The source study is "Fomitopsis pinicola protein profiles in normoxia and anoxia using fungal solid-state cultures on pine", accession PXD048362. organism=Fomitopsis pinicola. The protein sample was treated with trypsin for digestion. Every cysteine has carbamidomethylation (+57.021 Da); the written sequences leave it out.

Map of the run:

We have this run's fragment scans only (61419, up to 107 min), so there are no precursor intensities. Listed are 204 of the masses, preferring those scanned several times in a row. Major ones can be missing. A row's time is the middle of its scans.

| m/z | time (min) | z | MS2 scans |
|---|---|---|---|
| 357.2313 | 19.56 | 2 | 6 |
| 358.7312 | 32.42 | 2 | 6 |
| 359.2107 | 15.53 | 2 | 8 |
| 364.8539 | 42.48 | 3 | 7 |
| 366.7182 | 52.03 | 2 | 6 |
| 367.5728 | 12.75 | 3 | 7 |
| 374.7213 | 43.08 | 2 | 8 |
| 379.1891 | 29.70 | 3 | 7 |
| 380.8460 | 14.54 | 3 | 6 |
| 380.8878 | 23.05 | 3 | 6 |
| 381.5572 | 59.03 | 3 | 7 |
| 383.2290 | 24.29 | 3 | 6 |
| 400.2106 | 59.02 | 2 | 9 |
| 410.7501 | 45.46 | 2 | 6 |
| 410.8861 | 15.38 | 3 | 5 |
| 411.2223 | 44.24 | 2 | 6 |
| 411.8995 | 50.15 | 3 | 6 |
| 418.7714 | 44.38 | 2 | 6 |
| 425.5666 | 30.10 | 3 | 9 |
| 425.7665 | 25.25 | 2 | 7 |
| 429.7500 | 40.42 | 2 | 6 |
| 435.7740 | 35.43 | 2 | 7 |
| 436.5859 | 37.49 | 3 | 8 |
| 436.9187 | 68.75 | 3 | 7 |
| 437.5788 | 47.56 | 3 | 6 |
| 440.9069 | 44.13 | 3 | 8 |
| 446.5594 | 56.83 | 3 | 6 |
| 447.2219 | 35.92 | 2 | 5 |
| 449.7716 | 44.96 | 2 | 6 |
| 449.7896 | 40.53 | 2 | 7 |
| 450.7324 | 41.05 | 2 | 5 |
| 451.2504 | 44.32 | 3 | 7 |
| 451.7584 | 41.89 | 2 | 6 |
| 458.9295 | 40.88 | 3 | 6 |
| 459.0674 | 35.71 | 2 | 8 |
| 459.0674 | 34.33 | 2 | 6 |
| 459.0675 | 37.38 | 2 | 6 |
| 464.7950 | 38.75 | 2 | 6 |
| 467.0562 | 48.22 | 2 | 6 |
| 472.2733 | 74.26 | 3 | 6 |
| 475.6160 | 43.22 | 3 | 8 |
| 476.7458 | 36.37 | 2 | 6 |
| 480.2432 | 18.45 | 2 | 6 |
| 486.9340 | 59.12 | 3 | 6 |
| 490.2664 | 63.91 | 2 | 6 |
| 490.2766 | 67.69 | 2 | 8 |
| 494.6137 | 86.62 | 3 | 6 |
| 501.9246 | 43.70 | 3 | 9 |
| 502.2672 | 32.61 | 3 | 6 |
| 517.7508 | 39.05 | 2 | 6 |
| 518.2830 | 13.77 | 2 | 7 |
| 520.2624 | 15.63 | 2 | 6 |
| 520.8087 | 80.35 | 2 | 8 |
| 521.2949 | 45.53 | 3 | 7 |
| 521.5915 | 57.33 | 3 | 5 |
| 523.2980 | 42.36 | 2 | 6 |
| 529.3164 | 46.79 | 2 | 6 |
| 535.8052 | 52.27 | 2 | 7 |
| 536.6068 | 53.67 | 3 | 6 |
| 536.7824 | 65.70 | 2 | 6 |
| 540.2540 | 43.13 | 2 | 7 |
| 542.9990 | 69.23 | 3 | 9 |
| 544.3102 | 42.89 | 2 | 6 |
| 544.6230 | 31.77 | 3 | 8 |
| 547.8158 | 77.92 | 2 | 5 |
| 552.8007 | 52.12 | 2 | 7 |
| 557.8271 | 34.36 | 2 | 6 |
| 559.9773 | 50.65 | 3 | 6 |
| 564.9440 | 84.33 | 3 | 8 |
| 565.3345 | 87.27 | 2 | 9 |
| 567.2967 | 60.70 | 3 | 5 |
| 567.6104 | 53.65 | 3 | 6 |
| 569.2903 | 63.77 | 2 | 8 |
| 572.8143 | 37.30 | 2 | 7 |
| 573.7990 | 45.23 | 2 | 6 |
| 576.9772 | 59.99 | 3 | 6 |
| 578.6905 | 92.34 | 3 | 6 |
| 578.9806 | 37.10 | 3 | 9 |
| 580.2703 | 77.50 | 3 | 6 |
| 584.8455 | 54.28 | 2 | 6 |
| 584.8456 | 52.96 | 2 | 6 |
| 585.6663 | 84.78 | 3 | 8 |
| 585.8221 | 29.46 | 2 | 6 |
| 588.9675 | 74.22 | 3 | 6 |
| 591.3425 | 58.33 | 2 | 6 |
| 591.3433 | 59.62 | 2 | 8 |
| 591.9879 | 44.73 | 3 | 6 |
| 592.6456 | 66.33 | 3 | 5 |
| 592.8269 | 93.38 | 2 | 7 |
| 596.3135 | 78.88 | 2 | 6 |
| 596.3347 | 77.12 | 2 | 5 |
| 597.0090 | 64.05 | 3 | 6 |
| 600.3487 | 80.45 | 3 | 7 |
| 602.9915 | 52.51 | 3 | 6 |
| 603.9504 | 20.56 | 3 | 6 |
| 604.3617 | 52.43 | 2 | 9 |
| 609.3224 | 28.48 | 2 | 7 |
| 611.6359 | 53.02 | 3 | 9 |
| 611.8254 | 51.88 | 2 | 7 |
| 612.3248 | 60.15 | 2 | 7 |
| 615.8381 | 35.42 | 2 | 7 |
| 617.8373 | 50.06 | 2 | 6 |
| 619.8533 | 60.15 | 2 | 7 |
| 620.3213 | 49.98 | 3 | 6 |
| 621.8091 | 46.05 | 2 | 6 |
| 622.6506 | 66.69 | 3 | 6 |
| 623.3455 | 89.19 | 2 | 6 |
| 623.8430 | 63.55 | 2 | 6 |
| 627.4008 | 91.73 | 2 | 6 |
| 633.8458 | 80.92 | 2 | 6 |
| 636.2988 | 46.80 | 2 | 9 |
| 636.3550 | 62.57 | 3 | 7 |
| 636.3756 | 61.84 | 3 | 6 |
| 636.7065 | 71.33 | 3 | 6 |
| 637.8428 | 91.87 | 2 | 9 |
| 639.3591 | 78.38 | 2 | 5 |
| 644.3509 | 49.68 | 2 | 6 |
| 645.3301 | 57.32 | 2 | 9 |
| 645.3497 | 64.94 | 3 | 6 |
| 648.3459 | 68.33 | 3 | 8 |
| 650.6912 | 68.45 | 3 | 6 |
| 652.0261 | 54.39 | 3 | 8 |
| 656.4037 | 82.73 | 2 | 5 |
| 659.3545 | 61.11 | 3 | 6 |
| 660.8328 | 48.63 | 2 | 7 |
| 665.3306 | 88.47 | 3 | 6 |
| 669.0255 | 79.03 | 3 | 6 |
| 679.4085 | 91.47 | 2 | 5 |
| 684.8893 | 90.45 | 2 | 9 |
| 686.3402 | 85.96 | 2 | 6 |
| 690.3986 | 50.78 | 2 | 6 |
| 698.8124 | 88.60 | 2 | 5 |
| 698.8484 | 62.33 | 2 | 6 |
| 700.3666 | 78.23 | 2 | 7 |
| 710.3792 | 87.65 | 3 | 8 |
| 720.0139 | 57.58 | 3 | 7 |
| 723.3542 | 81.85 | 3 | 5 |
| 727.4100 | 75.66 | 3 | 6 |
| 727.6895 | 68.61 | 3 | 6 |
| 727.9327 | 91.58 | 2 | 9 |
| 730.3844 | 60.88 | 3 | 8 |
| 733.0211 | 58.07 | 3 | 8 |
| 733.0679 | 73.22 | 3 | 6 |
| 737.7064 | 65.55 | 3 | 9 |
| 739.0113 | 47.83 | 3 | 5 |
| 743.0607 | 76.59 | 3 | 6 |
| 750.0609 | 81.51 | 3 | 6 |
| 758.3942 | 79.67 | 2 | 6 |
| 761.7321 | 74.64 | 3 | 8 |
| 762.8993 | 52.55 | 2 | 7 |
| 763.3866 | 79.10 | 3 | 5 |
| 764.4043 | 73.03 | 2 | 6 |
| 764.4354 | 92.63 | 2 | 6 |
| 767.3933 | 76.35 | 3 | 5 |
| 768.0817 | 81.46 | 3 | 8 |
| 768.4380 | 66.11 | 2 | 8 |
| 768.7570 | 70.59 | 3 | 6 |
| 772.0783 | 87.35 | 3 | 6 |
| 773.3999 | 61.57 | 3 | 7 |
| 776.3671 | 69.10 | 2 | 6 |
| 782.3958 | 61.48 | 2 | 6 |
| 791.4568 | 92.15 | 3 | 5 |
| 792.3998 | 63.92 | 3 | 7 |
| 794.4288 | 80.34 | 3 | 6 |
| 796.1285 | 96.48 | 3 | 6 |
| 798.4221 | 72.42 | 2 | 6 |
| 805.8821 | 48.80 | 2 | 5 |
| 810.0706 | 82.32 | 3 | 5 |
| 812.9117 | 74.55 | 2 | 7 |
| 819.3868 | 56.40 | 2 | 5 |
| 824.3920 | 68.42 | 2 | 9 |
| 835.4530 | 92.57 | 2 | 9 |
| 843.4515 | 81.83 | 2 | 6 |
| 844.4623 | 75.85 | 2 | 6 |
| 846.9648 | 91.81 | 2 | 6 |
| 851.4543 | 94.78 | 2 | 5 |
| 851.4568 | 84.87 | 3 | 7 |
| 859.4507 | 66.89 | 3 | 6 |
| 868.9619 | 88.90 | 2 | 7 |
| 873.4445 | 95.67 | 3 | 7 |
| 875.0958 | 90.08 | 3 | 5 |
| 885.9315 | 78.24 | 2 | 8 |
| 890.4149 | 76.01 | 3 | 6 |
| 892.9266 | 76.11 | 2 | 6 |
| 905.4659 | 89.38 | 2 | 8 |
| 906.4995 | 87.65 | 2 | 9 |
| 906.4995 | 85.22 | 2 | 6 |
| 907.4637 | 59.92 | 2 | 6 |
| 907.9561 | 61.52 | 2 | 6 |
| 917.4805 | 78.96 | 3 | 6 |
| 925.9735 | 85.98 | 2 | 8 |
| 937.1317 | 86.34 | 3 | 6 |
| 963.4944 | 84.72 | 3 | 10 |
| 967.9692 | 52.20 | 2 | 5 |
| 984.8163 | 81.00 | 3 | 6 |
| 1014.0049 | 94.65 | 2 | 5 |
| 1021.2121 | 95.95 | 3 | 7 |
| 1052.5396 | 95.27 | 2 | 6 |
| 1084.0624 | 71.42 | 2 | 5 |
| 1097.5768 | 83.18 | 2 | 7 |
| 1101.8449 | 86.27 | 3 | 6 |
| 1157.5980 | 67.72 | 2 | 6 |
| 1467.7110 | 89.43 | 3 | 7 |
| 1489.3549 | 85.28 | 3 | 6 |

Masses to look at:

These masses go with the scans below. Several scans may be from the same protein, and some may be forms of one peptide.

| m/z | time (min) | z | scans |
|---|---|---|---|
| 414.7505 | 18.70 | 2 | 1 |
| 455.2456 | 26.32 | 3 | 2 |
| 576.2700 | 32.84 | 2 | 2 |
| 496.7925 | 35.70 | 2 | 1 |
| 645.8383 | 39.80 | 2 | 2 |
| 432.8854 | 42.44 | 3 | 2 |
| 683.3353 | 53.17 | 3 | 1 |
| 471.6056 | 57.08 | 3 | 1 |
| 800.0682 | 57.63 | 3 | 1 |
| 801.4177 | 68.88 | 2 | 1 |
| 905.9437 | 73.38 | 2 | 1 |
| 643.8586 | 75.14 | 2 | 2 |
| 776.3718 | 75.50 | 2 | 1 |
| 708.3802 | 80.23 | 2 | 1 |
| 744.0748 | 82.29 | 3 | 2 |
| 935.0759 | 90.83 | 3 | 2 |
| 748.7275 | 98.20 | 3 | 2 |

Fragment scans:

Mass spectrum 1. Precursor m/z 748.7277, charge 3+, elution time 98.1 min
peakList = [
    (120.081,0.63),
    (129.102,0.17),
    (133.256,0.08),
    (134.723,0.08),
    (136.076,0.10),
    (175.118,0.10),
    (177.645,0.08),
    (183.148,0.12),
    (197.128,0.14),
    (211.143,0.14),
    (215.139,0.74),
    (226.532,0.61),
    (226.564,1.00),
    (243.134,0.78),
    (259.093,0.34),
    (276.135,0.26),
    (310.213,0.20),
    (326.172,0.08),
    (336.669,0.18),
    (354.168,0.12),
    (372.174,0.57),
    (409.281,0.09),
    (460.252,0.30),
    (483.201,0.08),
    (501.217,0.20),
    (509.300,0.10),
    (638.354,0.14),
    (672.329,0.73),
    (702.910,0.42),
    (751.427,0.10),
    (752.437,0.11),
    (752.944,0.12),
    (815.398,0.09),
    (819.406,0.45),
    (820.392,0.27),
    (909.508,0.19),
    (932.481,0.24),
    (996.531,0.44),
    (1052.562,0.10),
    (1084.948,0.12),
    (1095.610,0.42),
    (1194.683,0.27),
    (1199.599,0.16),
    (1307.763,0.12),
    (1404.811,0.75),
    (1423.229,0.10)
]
Peptide candidates:
  GAFLGPASQEGIAILFPDTSPR (confidence 90%)
Source protein: S-formylglutathione hydrolase (FOMPIDRAFT_150175, S8EG24, Fomitopsis schrenkii)
Ions assigned:
120.081	immonium F
175.118	y1
276.135	b3
336.669	y6²⁺
460.252	y4
672.329	y6
819.406	y7
932.481	y8
1199.599	b13
Apparently also in the isolation window: IEEIEEVPLVVSSAIESFKK [z=3] - b2 243.134, b3 372.174, y5 638.354, y8 909.508, y9 996.531, y10 1095.610, y12 1307.763, y13 1404.811

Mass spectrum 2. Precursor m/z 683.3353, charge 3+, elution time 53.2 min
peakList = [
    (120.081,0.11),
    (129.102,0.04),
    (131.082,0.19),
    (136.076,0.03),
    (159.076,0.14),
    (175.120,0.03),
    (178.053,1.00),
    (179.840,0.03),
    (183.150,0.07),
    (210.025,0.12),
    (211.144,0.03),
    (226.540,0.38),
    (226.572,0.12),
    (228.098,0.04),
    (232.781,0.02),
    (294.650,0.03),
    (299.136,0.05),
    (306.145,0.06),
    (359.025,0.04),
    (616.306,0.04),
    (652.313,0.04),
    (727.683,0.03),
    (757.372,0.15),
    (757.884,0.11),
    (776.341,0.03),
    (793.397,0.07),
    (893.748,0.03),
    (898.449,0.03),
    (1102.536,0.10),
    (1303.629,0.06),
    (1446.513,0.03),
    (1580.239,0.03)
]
Peptide candidates:
  SASAFAPISNPTKCPWGEK (confidence 90%)
Source protein: S-formylglutathione hydrolase (FOMPIDRAFT_150175, S8EG24, Fomitopsis schrenkii)
Ions assigned:
120.081	immonium F
129.102	y1-H2O
131.082	a2
159.076	b2
228.098	b3-H2O
299.136	b4-H2O
306.145	int(SAF)
616.306	y5
652.313	y11²⁺
757.372	y13²⁺
776.341	y6
1102.536	y9
1303.629	y11

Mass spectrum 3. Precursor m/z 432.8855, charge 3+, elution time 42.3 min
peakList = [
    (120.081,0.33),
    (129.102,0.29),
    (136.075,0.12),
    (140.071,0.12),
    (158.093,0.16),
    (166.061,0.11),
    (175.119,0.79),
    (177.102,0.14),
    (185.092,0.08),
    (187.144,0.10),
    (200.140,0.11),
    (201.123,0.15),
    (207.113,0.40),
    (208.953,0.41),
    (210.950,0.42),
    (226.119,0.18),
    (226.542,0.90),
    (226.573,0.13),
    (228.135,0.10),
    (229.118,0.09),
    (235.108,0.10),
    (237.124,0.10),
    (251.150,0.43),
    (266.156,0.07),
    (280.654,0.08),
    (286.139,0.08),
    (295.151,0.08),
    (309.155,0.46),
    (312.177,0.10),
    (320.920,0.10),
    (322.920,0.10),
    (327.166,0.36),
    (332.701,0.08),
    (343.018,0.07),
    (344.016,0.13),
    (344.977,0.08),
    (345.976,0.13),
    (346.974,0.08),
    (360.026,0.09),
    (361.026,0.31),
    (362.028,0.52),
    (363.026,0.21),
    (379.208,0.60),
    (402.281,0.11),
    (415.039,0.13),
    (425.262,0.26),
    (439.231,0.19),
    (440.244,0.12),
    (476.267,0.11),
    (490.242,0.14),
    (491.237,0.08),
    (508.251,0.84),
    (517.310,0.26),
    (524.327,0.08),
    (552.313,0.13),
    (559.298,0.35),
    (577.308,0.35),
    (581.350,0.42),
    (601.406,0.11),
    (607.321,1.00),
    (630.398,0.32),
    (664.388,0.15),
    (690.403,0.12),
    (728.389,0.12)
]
Peptide candidates: no confident match

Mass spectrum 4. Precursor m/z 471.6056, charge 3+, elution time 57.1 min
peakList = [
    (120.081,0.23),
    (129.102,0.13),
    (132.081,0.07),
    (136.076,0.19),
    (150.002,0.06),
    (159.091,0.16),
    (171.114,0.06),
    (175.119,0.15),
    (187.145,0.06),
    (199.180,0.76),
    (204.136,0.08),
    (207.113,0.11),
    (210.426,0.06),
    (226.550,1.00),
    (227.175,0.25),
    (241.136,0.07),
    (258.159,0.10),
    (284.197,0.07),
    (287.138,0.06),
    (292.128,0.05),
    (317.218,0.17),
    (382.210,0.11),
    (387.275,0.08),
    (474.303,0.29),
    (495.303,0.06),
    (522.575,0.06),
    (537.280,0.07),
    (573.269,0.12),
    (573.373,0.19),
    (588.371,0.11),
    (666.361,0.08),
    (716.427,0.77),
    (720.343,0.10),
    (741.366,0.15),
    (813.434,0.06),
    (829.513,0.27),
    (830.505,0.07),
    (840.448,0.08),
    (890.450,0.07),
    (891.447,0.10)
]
Peptide candidates:
  TIGHGAFGVVSLVR (confidence 90%)
Source protein: non-specific serine/threonine protein kinase (FOMPIDRAFT_66736, S8F7V8, Fomitopsis schrenkii)
Ions assigned:
120.081	immonium F
175.119	y1
187.145	a2
387.275	y3
474.303	y4
537.280	b6
573.373	y5
741.366	b8
840.448	b9

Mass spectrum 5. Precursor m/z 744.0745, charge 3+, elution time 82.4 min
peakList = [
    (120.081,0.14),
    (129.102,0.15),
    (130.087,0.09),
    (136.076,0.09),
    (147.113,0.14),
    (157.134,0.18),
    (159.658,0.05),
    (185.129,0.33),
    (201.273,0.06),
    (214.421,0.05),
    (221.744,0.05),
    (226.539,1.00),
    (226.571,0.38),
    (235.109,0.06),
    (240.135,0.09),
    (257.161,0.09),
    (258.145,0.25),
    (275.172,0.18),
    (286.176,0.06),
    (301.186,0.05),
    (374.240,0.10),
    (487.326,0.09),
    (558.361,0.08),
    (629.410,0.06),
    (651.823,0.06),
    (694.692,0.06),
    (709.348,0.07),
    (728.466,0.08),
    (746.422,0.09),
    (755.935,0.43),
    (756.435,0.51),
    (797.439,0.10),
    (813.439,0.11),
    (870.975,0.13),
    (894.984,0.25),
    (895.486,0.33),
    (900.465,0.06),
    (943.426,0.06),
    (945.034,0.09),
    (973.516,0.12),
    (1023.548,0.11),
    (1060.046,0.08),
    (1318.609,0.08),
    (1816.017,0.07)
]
Peptide candidates:
  LATGVYDPARTDEIVAALVQK (confidence 99%)
Source protein: Urease (DAEQUDRAFT_722232, A0A165T9H9, Daedalea quercina)
Ions assigned:
129.102	y1-H2O
130.087	y1-NH3
136.076	immonium Y
147.113	y1
157.134	a2
185.129	b2
257.161	y2-H2O
258.145	y2-NH3
275.172	y2
286.176	b3
374.240	y3
487.326	y4
558.361	y5
728.466	y7
755.935	y14²⁺
756.435	y14²⁺ M+1
813.439	y15²⁺
894.984	y16²⁺
895.486	y16²⁺ M+1
1023.548	y19²⁺

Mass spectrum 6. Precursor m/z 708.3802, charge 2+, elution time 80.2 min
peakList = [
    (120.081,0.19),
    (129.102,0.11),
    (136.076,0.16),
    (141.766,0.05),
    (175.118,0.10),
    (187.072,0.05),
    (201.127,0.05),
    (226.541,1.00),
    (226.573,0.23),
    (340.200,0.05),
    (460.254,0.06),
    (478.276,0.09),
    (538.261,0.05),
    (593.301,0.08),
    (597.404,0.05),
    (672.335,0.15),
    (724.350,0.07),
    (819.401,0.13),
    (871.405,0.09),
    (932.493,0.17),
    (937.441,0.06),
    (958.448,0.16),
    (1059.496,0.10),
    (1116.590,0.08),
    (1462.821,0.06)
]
Relative to scan 1, the neutral mass is about 828.42 Da lighter. Recurring here: scan 1's y1, y4, y6, y7 and y8.
Peptide candidates:
  EGIAILFPDTSPR (confidence 99%)
Source protein: S-formylglutathione hydrolase (FOMPIDRAFT_150175, S8EG24, Fomitopsis schrenkii)
Ions assigned:
120.081	immonium F
175.118	y1
187.072	b2
460.254	y4
672.335	y6
819.401	y7
932.493	y8

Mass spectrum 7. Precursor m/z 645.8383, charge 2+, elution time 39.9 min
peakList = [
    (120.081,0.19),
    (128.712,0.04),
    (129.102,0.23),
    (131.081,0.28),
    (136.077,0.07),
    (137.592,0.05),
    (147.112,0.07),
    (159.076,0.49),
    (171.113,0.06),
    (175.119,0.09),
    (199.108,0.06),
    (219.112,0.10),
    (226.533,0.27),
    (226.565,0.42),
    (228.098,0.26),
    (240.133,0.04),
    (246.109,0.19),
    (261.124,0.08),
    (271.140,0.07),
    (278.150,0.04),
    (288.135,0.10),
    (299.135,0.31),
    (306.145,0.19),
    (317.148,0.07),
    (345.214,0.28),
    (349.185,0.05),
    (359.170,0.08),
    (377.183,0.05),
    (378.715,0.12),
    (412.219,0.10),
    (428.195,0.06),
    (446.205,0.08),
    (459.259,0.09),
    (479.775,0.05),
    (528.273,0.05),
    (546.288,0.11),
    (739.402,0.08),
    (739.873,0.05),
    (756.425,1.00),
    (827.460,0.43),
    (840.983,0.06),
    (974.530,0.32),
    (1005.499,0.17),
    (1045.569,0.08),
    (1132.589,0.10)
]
Relative to scan 2, the neutral mass is about 757.32 Da lighter. The peaks in common include that scan's b2. Shifted by that mass, divided by the ion's charge: that scan's y9 to 345.214 (y3 here), y13²⁺ to 378.715 (y7²⁺ here).
Peptide candidates:
  SASAFAPISNPTK (confidence 99%)
Source protein: S-formylglutathione hydrolase (FOMPIDRAFT_150175, S8EG24, Fomitopsis schrenkii)
Ions assigned:
120.081	immonium F
129.102	y1-H2O
131.081	a2
147.112	y1
159.076	b2
171.113	int(PT-CO)
199.108	int(PT)
219.112	int(AF)
228.098	b3-H2O
246.109	b3
288.135	int(SAF-H2O)
299.135	b4-H2O
306.145	int(SAF)
317.148	b4
345.214	y3
377.183	int(ASAF)
378.715	y7²⁺
412.219	int(PISN)
446.205	b5-H2O
459.259	y4
528.273	y5-H2O
546.288	y5
739.402	y7-NH3
756.425	y7
827.460	y8
974.530	y9
1045.569	y10
1132.589	y11

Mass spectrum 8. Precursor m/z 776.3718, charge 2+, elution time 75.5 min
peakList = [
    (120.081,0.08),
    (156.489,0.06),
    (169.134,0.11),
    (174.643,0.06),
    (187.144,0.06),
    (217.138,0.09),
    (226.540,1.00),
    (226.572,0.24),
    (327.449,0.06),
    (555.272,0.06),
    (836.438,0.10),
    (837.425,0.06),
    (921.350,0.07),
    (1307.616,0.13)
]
Peptide candidates:
  LMGGGDGQGGLFTWR (confidence 30%)
  LMGGGDGQGGIFTWR (confidence 30%)
The I/L forms fit the peaks equally well.
Source protein: non-specific serine/threonine protein kinase (FOMPIDRAFT_66736, S8F7V8, Fomitopsis schrenkii), if the peptide is right
Ions assigned for the first candidate:
120.081	immonium F
217.138	a2
836.438	y7
1307.616	y13

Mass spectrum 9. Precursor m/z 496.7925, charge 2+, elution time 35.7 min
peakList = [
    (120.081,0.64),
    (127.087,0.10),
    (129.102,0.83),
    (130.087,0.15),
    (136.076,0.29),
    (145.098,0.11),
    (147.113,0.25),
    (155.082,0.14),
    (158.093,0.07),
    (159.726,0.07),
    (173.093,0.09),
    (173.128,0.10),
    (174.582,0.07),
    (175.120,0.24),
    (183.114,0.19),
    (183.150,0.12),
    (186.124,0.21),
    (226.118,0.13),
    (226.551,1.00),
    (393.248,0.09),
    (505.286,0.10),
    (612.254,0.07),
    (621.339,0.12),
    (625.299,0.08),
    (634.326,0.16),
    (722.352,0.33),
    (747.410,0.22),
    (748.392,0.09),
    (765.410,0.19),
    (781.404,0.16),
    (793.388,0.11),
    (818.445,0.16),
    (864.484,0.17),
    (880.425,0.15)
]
Peptide candidates:
  KVDVSAFVK (confidence 90%)
Source protein: non-specific serine/threonine protein kinase (FOMPIDRAFT_66736, S8F7V8, Fomitopsis schrenkii)
Ions assigned:
120.081	immonium F
129.102	y1-H2O
130.087	y1-NH3
147.113	y1
393.248	y3
747.410	b7
748.392	y7-NH3
765.410	y7
864.484	y8

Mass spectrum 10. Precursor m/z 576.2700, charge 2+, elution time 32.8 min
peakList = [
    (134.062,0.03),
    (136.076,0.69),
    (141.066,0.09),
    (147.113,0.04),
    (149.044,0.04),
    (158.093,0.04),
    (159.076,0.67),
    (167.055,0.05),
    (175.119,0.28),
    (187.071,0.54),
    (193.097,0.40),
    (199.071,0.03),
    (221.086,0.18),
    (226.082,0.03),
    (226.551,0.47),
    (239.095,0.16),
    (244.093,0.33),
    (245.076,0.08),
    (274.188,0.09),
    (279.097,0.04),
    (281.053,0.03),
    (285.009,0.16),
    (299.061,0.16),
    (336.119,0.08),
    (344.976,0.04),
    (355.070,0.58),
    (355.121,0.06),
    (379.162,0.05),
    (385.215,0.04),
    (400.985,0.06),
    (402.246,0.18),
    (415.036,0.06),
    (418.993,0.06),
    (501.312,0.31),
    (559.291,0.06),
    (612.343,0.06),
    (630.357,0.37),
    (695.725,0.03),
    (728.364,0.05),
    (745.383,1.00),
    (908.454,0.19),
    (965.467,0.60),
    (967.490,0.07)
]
Peptide candidates:
  DAGYDEVQVR (confidence 99%)
Source protein: S-formylglutathione hydrolase (FOMPIDRAFT_150175, S8EG24, Fomitopsis schrenkii)
Ions assigned:
136.076	immonium Y
158.093	y1-NH3
159.076	a2
175.119	y1
187.071	b2
226.082	b3-H2O
244.093	b3
245.076	int(DE)
274.188	y2
279.097	int(YD)
336.119	int(GYD)
402.246	y3
501.312	y4
612.343	y5-H2O
630.357	y5
728.364	y6-NH3
745.383	y6
908.454	y7
965.467	y8

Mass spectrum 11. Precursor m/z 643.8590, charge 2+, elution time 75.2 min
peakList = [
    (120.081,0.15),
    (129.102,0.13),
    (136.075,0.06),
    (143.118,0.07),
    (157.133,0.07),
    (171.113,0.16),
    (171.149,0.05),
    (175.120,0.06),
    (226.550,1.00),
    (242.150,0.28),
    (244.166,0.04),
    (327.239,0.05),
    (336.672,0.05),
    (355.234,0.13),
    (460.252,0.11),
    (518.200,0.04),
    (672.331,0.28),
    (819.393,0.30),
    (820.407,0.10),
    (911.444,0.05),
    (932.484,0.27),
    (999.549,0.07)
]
Against scan 6, the neutral mass is about 129.04 Da lighter. Shared peaks include scan 6's y1, y4, y6, y7 and y8.
Peptide candidates:
  GIAILFPDTSPR (confidence 99%)
Source protein: S-formylglutathione hydrolase (FOMPIDRAFT_150175, S8EG24, Fomitopsis schrenkii)
Ions assigned:
120.081	immonium F
143.118	a2
171.113	b2
175.120	y1
242.150	b3
327.239	a4
336.672	y6²⁺
355.234	b4
460.252	y4
672.331	y6
819.393	y7
932.484	y8

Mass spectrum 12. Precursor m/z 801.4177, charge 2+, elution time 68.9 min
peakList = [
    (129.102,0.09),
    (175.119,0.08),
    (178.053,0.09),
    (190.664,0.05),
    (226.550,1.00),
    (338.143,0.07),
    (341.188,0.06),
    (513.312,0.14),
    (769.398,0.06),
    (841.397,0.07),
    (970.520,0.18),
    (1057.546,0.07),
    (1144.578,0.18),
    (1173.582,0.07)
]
Peptide candidates:
  SASLVSSPGGADWIVR (confidence 90%)
Source protein: non-specific serine/threonine protein kinase (FOMPIDRAFT_66736, S8F7V8, Fomitopsis schrenkii)
Ions assigned:
175.119	y1
341.188	b4-H2O
970.520	y9
1057.546	y10
1144.578	y11

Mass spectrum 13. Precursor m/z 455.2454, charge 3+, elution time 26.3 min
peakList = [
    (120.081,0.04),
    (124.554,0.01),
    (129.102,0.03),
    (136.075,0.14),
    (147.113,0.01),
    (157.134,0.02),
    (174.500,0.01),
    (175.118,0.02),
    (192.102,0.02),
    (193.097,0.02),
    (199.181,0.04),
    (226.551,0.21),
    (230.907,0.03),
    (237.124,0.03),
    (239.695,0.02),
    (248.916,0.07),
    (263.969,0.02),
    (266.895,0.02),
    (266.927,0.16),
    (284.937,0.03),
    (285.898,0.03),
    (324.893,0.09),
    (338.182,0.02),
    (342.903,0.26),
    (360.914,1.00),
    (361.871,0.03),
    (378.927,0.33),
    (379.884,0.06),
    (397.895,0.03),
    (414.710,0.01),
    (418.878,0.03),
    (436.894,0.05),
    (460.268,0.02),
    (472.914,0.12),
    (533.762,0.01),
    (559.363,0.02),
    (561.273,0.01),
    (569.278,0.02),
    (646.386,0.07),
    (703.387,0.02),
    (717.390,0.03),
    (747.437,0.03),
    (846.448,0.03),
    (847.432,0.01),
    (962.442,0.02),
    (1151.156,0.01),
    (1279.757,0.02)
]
Peptide candidates:
  LLAGYEEEGRVK (confidence 90%)
Source protein: Phosphatase phospho-type (FOMPIDRAFT_1045665, S8FV23, Fomitopsis schrenkii)
Ions assigned:
129.102	y1-H2O
136.075	immonium Y
147.113	y1
199.181	a2
414.710	y7-H2O²⁺
533.762	y9²⁺
569.278	y10²⁺
717.390	y6
962.442	b9

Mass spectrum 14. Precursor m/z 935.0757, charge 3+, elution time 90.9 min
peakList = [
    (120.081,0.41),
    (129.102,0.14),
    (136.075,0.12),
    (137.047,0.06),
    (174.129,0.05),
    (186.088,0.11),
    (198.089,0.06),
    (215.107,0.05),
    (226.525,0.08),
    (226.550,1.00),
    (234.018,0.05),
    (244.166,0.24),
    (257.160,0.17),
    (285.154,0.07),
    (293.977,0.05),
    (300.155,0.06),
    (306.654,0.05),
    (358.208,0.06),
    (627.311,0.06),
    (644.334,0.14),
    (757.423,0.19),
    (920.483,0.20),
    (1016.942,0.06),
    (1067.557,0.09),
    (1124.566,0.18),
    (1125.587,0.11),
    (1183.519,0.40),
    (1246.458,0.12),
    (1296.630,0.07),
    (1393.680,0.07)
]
Peptide candidates:
  GAGVEGEDDDWDFGTGAGFYLNATNPK (confidence 90%)
Source protein: S-formylglutathione hydrolase (FOMPIDRAFT_150175, S8EG24, Fomitopsis schrenkii)
Ions assigned:
120.081	immonium F
129.102	y1-H2O
136.075	immonium Y
186.088	b3
244.166	y2
257.160	a4
285.154	b4
358.208	y3
627.311	y6-NH3
644.334	y6
757.423	y7
920.483	y8
1067.557	y9
1124.566	y10
1246.458	b12
1393.680	y14-NH3

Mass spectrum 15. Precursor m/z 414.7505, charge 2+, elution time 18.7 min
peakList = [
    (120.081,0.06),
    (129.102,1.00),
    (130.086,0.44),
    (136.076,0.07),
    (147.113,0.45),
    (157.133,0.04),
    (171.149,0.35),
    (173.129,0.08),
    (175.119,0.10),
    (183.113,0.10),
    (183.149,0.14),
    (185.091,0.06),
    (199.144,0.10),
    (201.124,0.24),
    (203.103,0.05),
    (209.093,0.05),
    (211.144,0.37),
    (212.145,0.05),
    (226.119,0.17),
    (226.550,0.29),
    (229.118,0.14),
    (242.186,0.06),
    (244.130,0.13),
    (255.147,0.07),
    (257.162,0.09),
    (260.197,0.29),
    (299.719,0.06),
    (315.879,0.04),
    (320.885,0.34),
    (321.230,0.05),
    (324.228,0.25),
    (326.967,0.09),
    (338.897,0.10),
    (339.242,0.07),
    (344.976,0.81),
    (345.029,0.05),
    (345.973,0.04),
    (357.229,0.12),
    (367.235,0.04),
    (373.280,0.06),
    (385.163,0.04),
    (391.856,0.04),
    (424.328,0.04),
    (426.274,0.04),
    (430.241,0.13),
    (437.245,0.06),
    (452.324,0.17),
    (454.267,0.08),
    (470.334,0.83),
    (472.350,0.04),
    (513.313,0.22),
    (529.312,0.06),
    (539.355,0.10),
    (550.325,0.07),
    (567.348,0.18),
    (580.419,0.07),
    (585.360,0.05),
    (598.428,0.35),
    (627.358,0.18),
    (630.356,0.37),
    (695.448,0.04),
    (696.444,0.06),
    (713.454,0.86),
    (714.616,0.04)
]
Peptide candidates:
  VVTVASPR (confidence 25%)
  VVQVLDR (confidence 15%)
  VVPAISSR (confidence 10%)
The evidence is split between these peptides.
Source protein: Enoyl reductase (ER) domain-containing protein (FOMPIDRAFT_1031239, S8FKA1, Fomitopsis schrenkii), if the peptide is right
Ions assigned for the first candidate:
171.149	a2
175.119	y1
199.144	b2
255.147	y2-NH3
430.241	y4
529.312	y5
630.356	y6

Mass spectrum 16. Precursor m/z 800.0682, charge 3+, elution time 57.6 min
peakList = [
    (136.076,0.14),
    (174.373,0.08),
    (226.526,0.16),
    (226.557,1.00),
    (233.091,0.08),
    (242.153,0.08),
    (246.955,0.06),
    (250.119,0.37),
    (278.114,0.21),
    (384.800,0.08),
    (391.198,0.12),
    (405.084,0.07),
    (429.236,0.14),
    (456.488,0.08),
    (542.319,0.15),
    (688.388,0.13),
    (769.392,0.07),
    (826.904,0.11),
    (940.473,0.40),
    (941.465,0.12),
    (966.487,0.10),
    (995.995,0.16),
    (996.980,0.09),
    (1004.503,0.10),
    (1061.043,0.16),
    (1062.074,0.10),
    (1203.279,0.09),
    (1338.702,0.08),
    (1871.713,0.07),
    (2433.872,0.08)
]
Peptide candidates:
  NYLQGGIDEAKDKYDATELVR (confidence 90%)
Source protein: S-formylglutathione hydrolase (FOMPIDRAFT_150175, S8EG24, Fomitopsis schrenkii)
Ions assigned:
136.076	immonium Y
250.119	a2
278.114	b2
391.198	b3
688.388	y6
769.392	y13²⁺
826.904	y14²⁺
940.473	y17²⁺
966.487	y8
995.995	y18-NH3²⁺
1004.503	y18²⁺
1061.043	y19²⁺

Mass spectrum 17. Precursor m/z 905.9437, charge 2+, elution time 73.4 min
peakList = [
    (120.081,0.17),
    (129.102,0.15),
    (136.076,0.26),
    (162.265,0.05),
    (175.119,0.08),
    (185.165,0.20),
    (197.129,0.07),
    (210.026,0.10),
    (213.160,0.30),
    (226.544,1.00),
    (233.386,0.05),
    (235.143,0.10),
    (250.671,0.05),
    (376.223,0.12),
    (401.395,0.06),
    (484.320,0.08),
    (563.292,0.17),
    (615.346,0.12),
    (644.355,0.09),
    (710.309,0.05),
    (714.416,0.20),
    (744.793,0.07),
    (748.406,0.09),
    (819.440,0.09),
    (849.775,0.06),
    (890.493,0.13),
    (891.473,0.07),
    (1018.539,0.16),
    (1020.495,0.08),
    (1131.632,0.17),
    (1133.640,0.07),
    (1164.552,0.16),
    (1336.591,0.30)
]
Peptide candidates:
  VIYVGDGSNDFCPVLR (confidence 99%)
Source protein: Phosphatase phospho-type (FOMPIDRAFT_1045665, S8FV23, Fomitopsis schrenkii)
Ions assigned:
120.081	immonium F
136.076	immonium Y
175.119	y1
185.165	a2
213.160	b2
376.223	b3
484.320	y4
644.355	y5
1020.495	y8
1164.552	y10
1336.591	y12

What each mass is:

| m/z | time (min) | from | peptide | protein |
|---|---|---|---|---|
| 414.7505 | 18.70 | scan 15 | VVTVASPR (only a guess) | Enoyl reductase (ER) domain-containing protein (S8FKA1), if the peptide is right |
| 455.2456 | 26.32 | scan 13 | LLAGYEEEGRVK | Phosphatase phospho-type (S8FV23) |
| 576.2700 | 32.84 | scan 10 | DAGYDEVQVR | S-formylglutathione hydrolase (S8EG24) |
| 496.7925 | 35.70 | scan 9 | KVDVSAFVK | non-specific serine/threonine protein kinase (S8F7V8) |
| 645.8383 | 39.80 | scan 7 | SASAFAPISNPTK | S-formylglutathione hydrolase (S8EG24) |
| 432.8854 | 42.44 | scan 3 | unknown | - |
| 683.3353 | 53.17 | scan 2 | SASAFAPISNPTKCPWGEK | S-formylglutathione hydrolase (S8EG24) |
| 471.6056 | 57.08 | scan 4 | TIGHGAFGVVSLVR | non-specific serine/threonine protein kinase (S8F7V8) |
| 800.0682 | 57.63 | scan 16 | NYLQGGIDEAKDKYDATELVR | S-formylglutathione hydrolase (S8EG24) |
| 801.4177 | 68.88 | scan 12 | SASLVSSPGGADWIVR | non-specific serine/threonine protein kinase (S8F7V8) |
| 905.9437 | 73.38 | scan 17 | VIYVGDGSNDFCPVLR | Phosphatase phospho-type (S8FV23) |
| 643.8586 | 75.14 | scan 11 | GIAILFPDTSPR | S-formylglutathione hydrolase (S8EG24) |
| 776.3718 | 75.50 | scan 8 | LMGGGDGQGGLFTWR (only a guess) | non-specific serine/threonine protein kinase (S8F7V8), if the peptide is right |
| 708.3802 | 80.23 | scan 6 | EGIAILFPDTSPR | S-formylglutathione hydrolase (S8EG24) |
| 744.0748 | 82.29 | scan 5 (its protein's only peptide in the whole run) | LATGVYDPARTDEIVAALVQK | Urease (A0A165T9H9) (rests on one peptide) |
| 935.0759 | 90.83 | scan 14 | GAGVEGEDDDWDFGTGAGFYLNATNPK | S-formylglutathione hydrolase (S8EG24) |
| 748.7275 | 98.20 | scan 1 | GAFLGPASQEGIAILFPDTSPR | S-formylglutathione hydrolase (S8EG24) |

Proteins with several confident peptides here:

- Scans 1, 2, 6, 7, 10, 11, 14 and 16: 8 peptides of S-formylglutathione hydrolase (FOMPIDRAFT_150175, S8EG24, Fomitopsis schrenkii). These scans cover residues 67-115, 175-193, 197-217 and 253-262 of its 293 residues.
- Scans 4, 9 and 12: 3 peptides of non-specific serine/threonine protein kinase (FOMPIDRAFT_66736, S8F7V8, Fomitopsis schrenkii). These scans cover residues 338-346, 349-362 and 398-413 of its 826 residues. Scan 8 may belong here too.
- Scans 13 and 17: 2 peptides of Phosphatase phospho-type (FOMPIDRAFT_1045665, S8FV23, Fomitopsis schrenkii). These scans cover residues 182-197 and 215-226 of its 245 residues.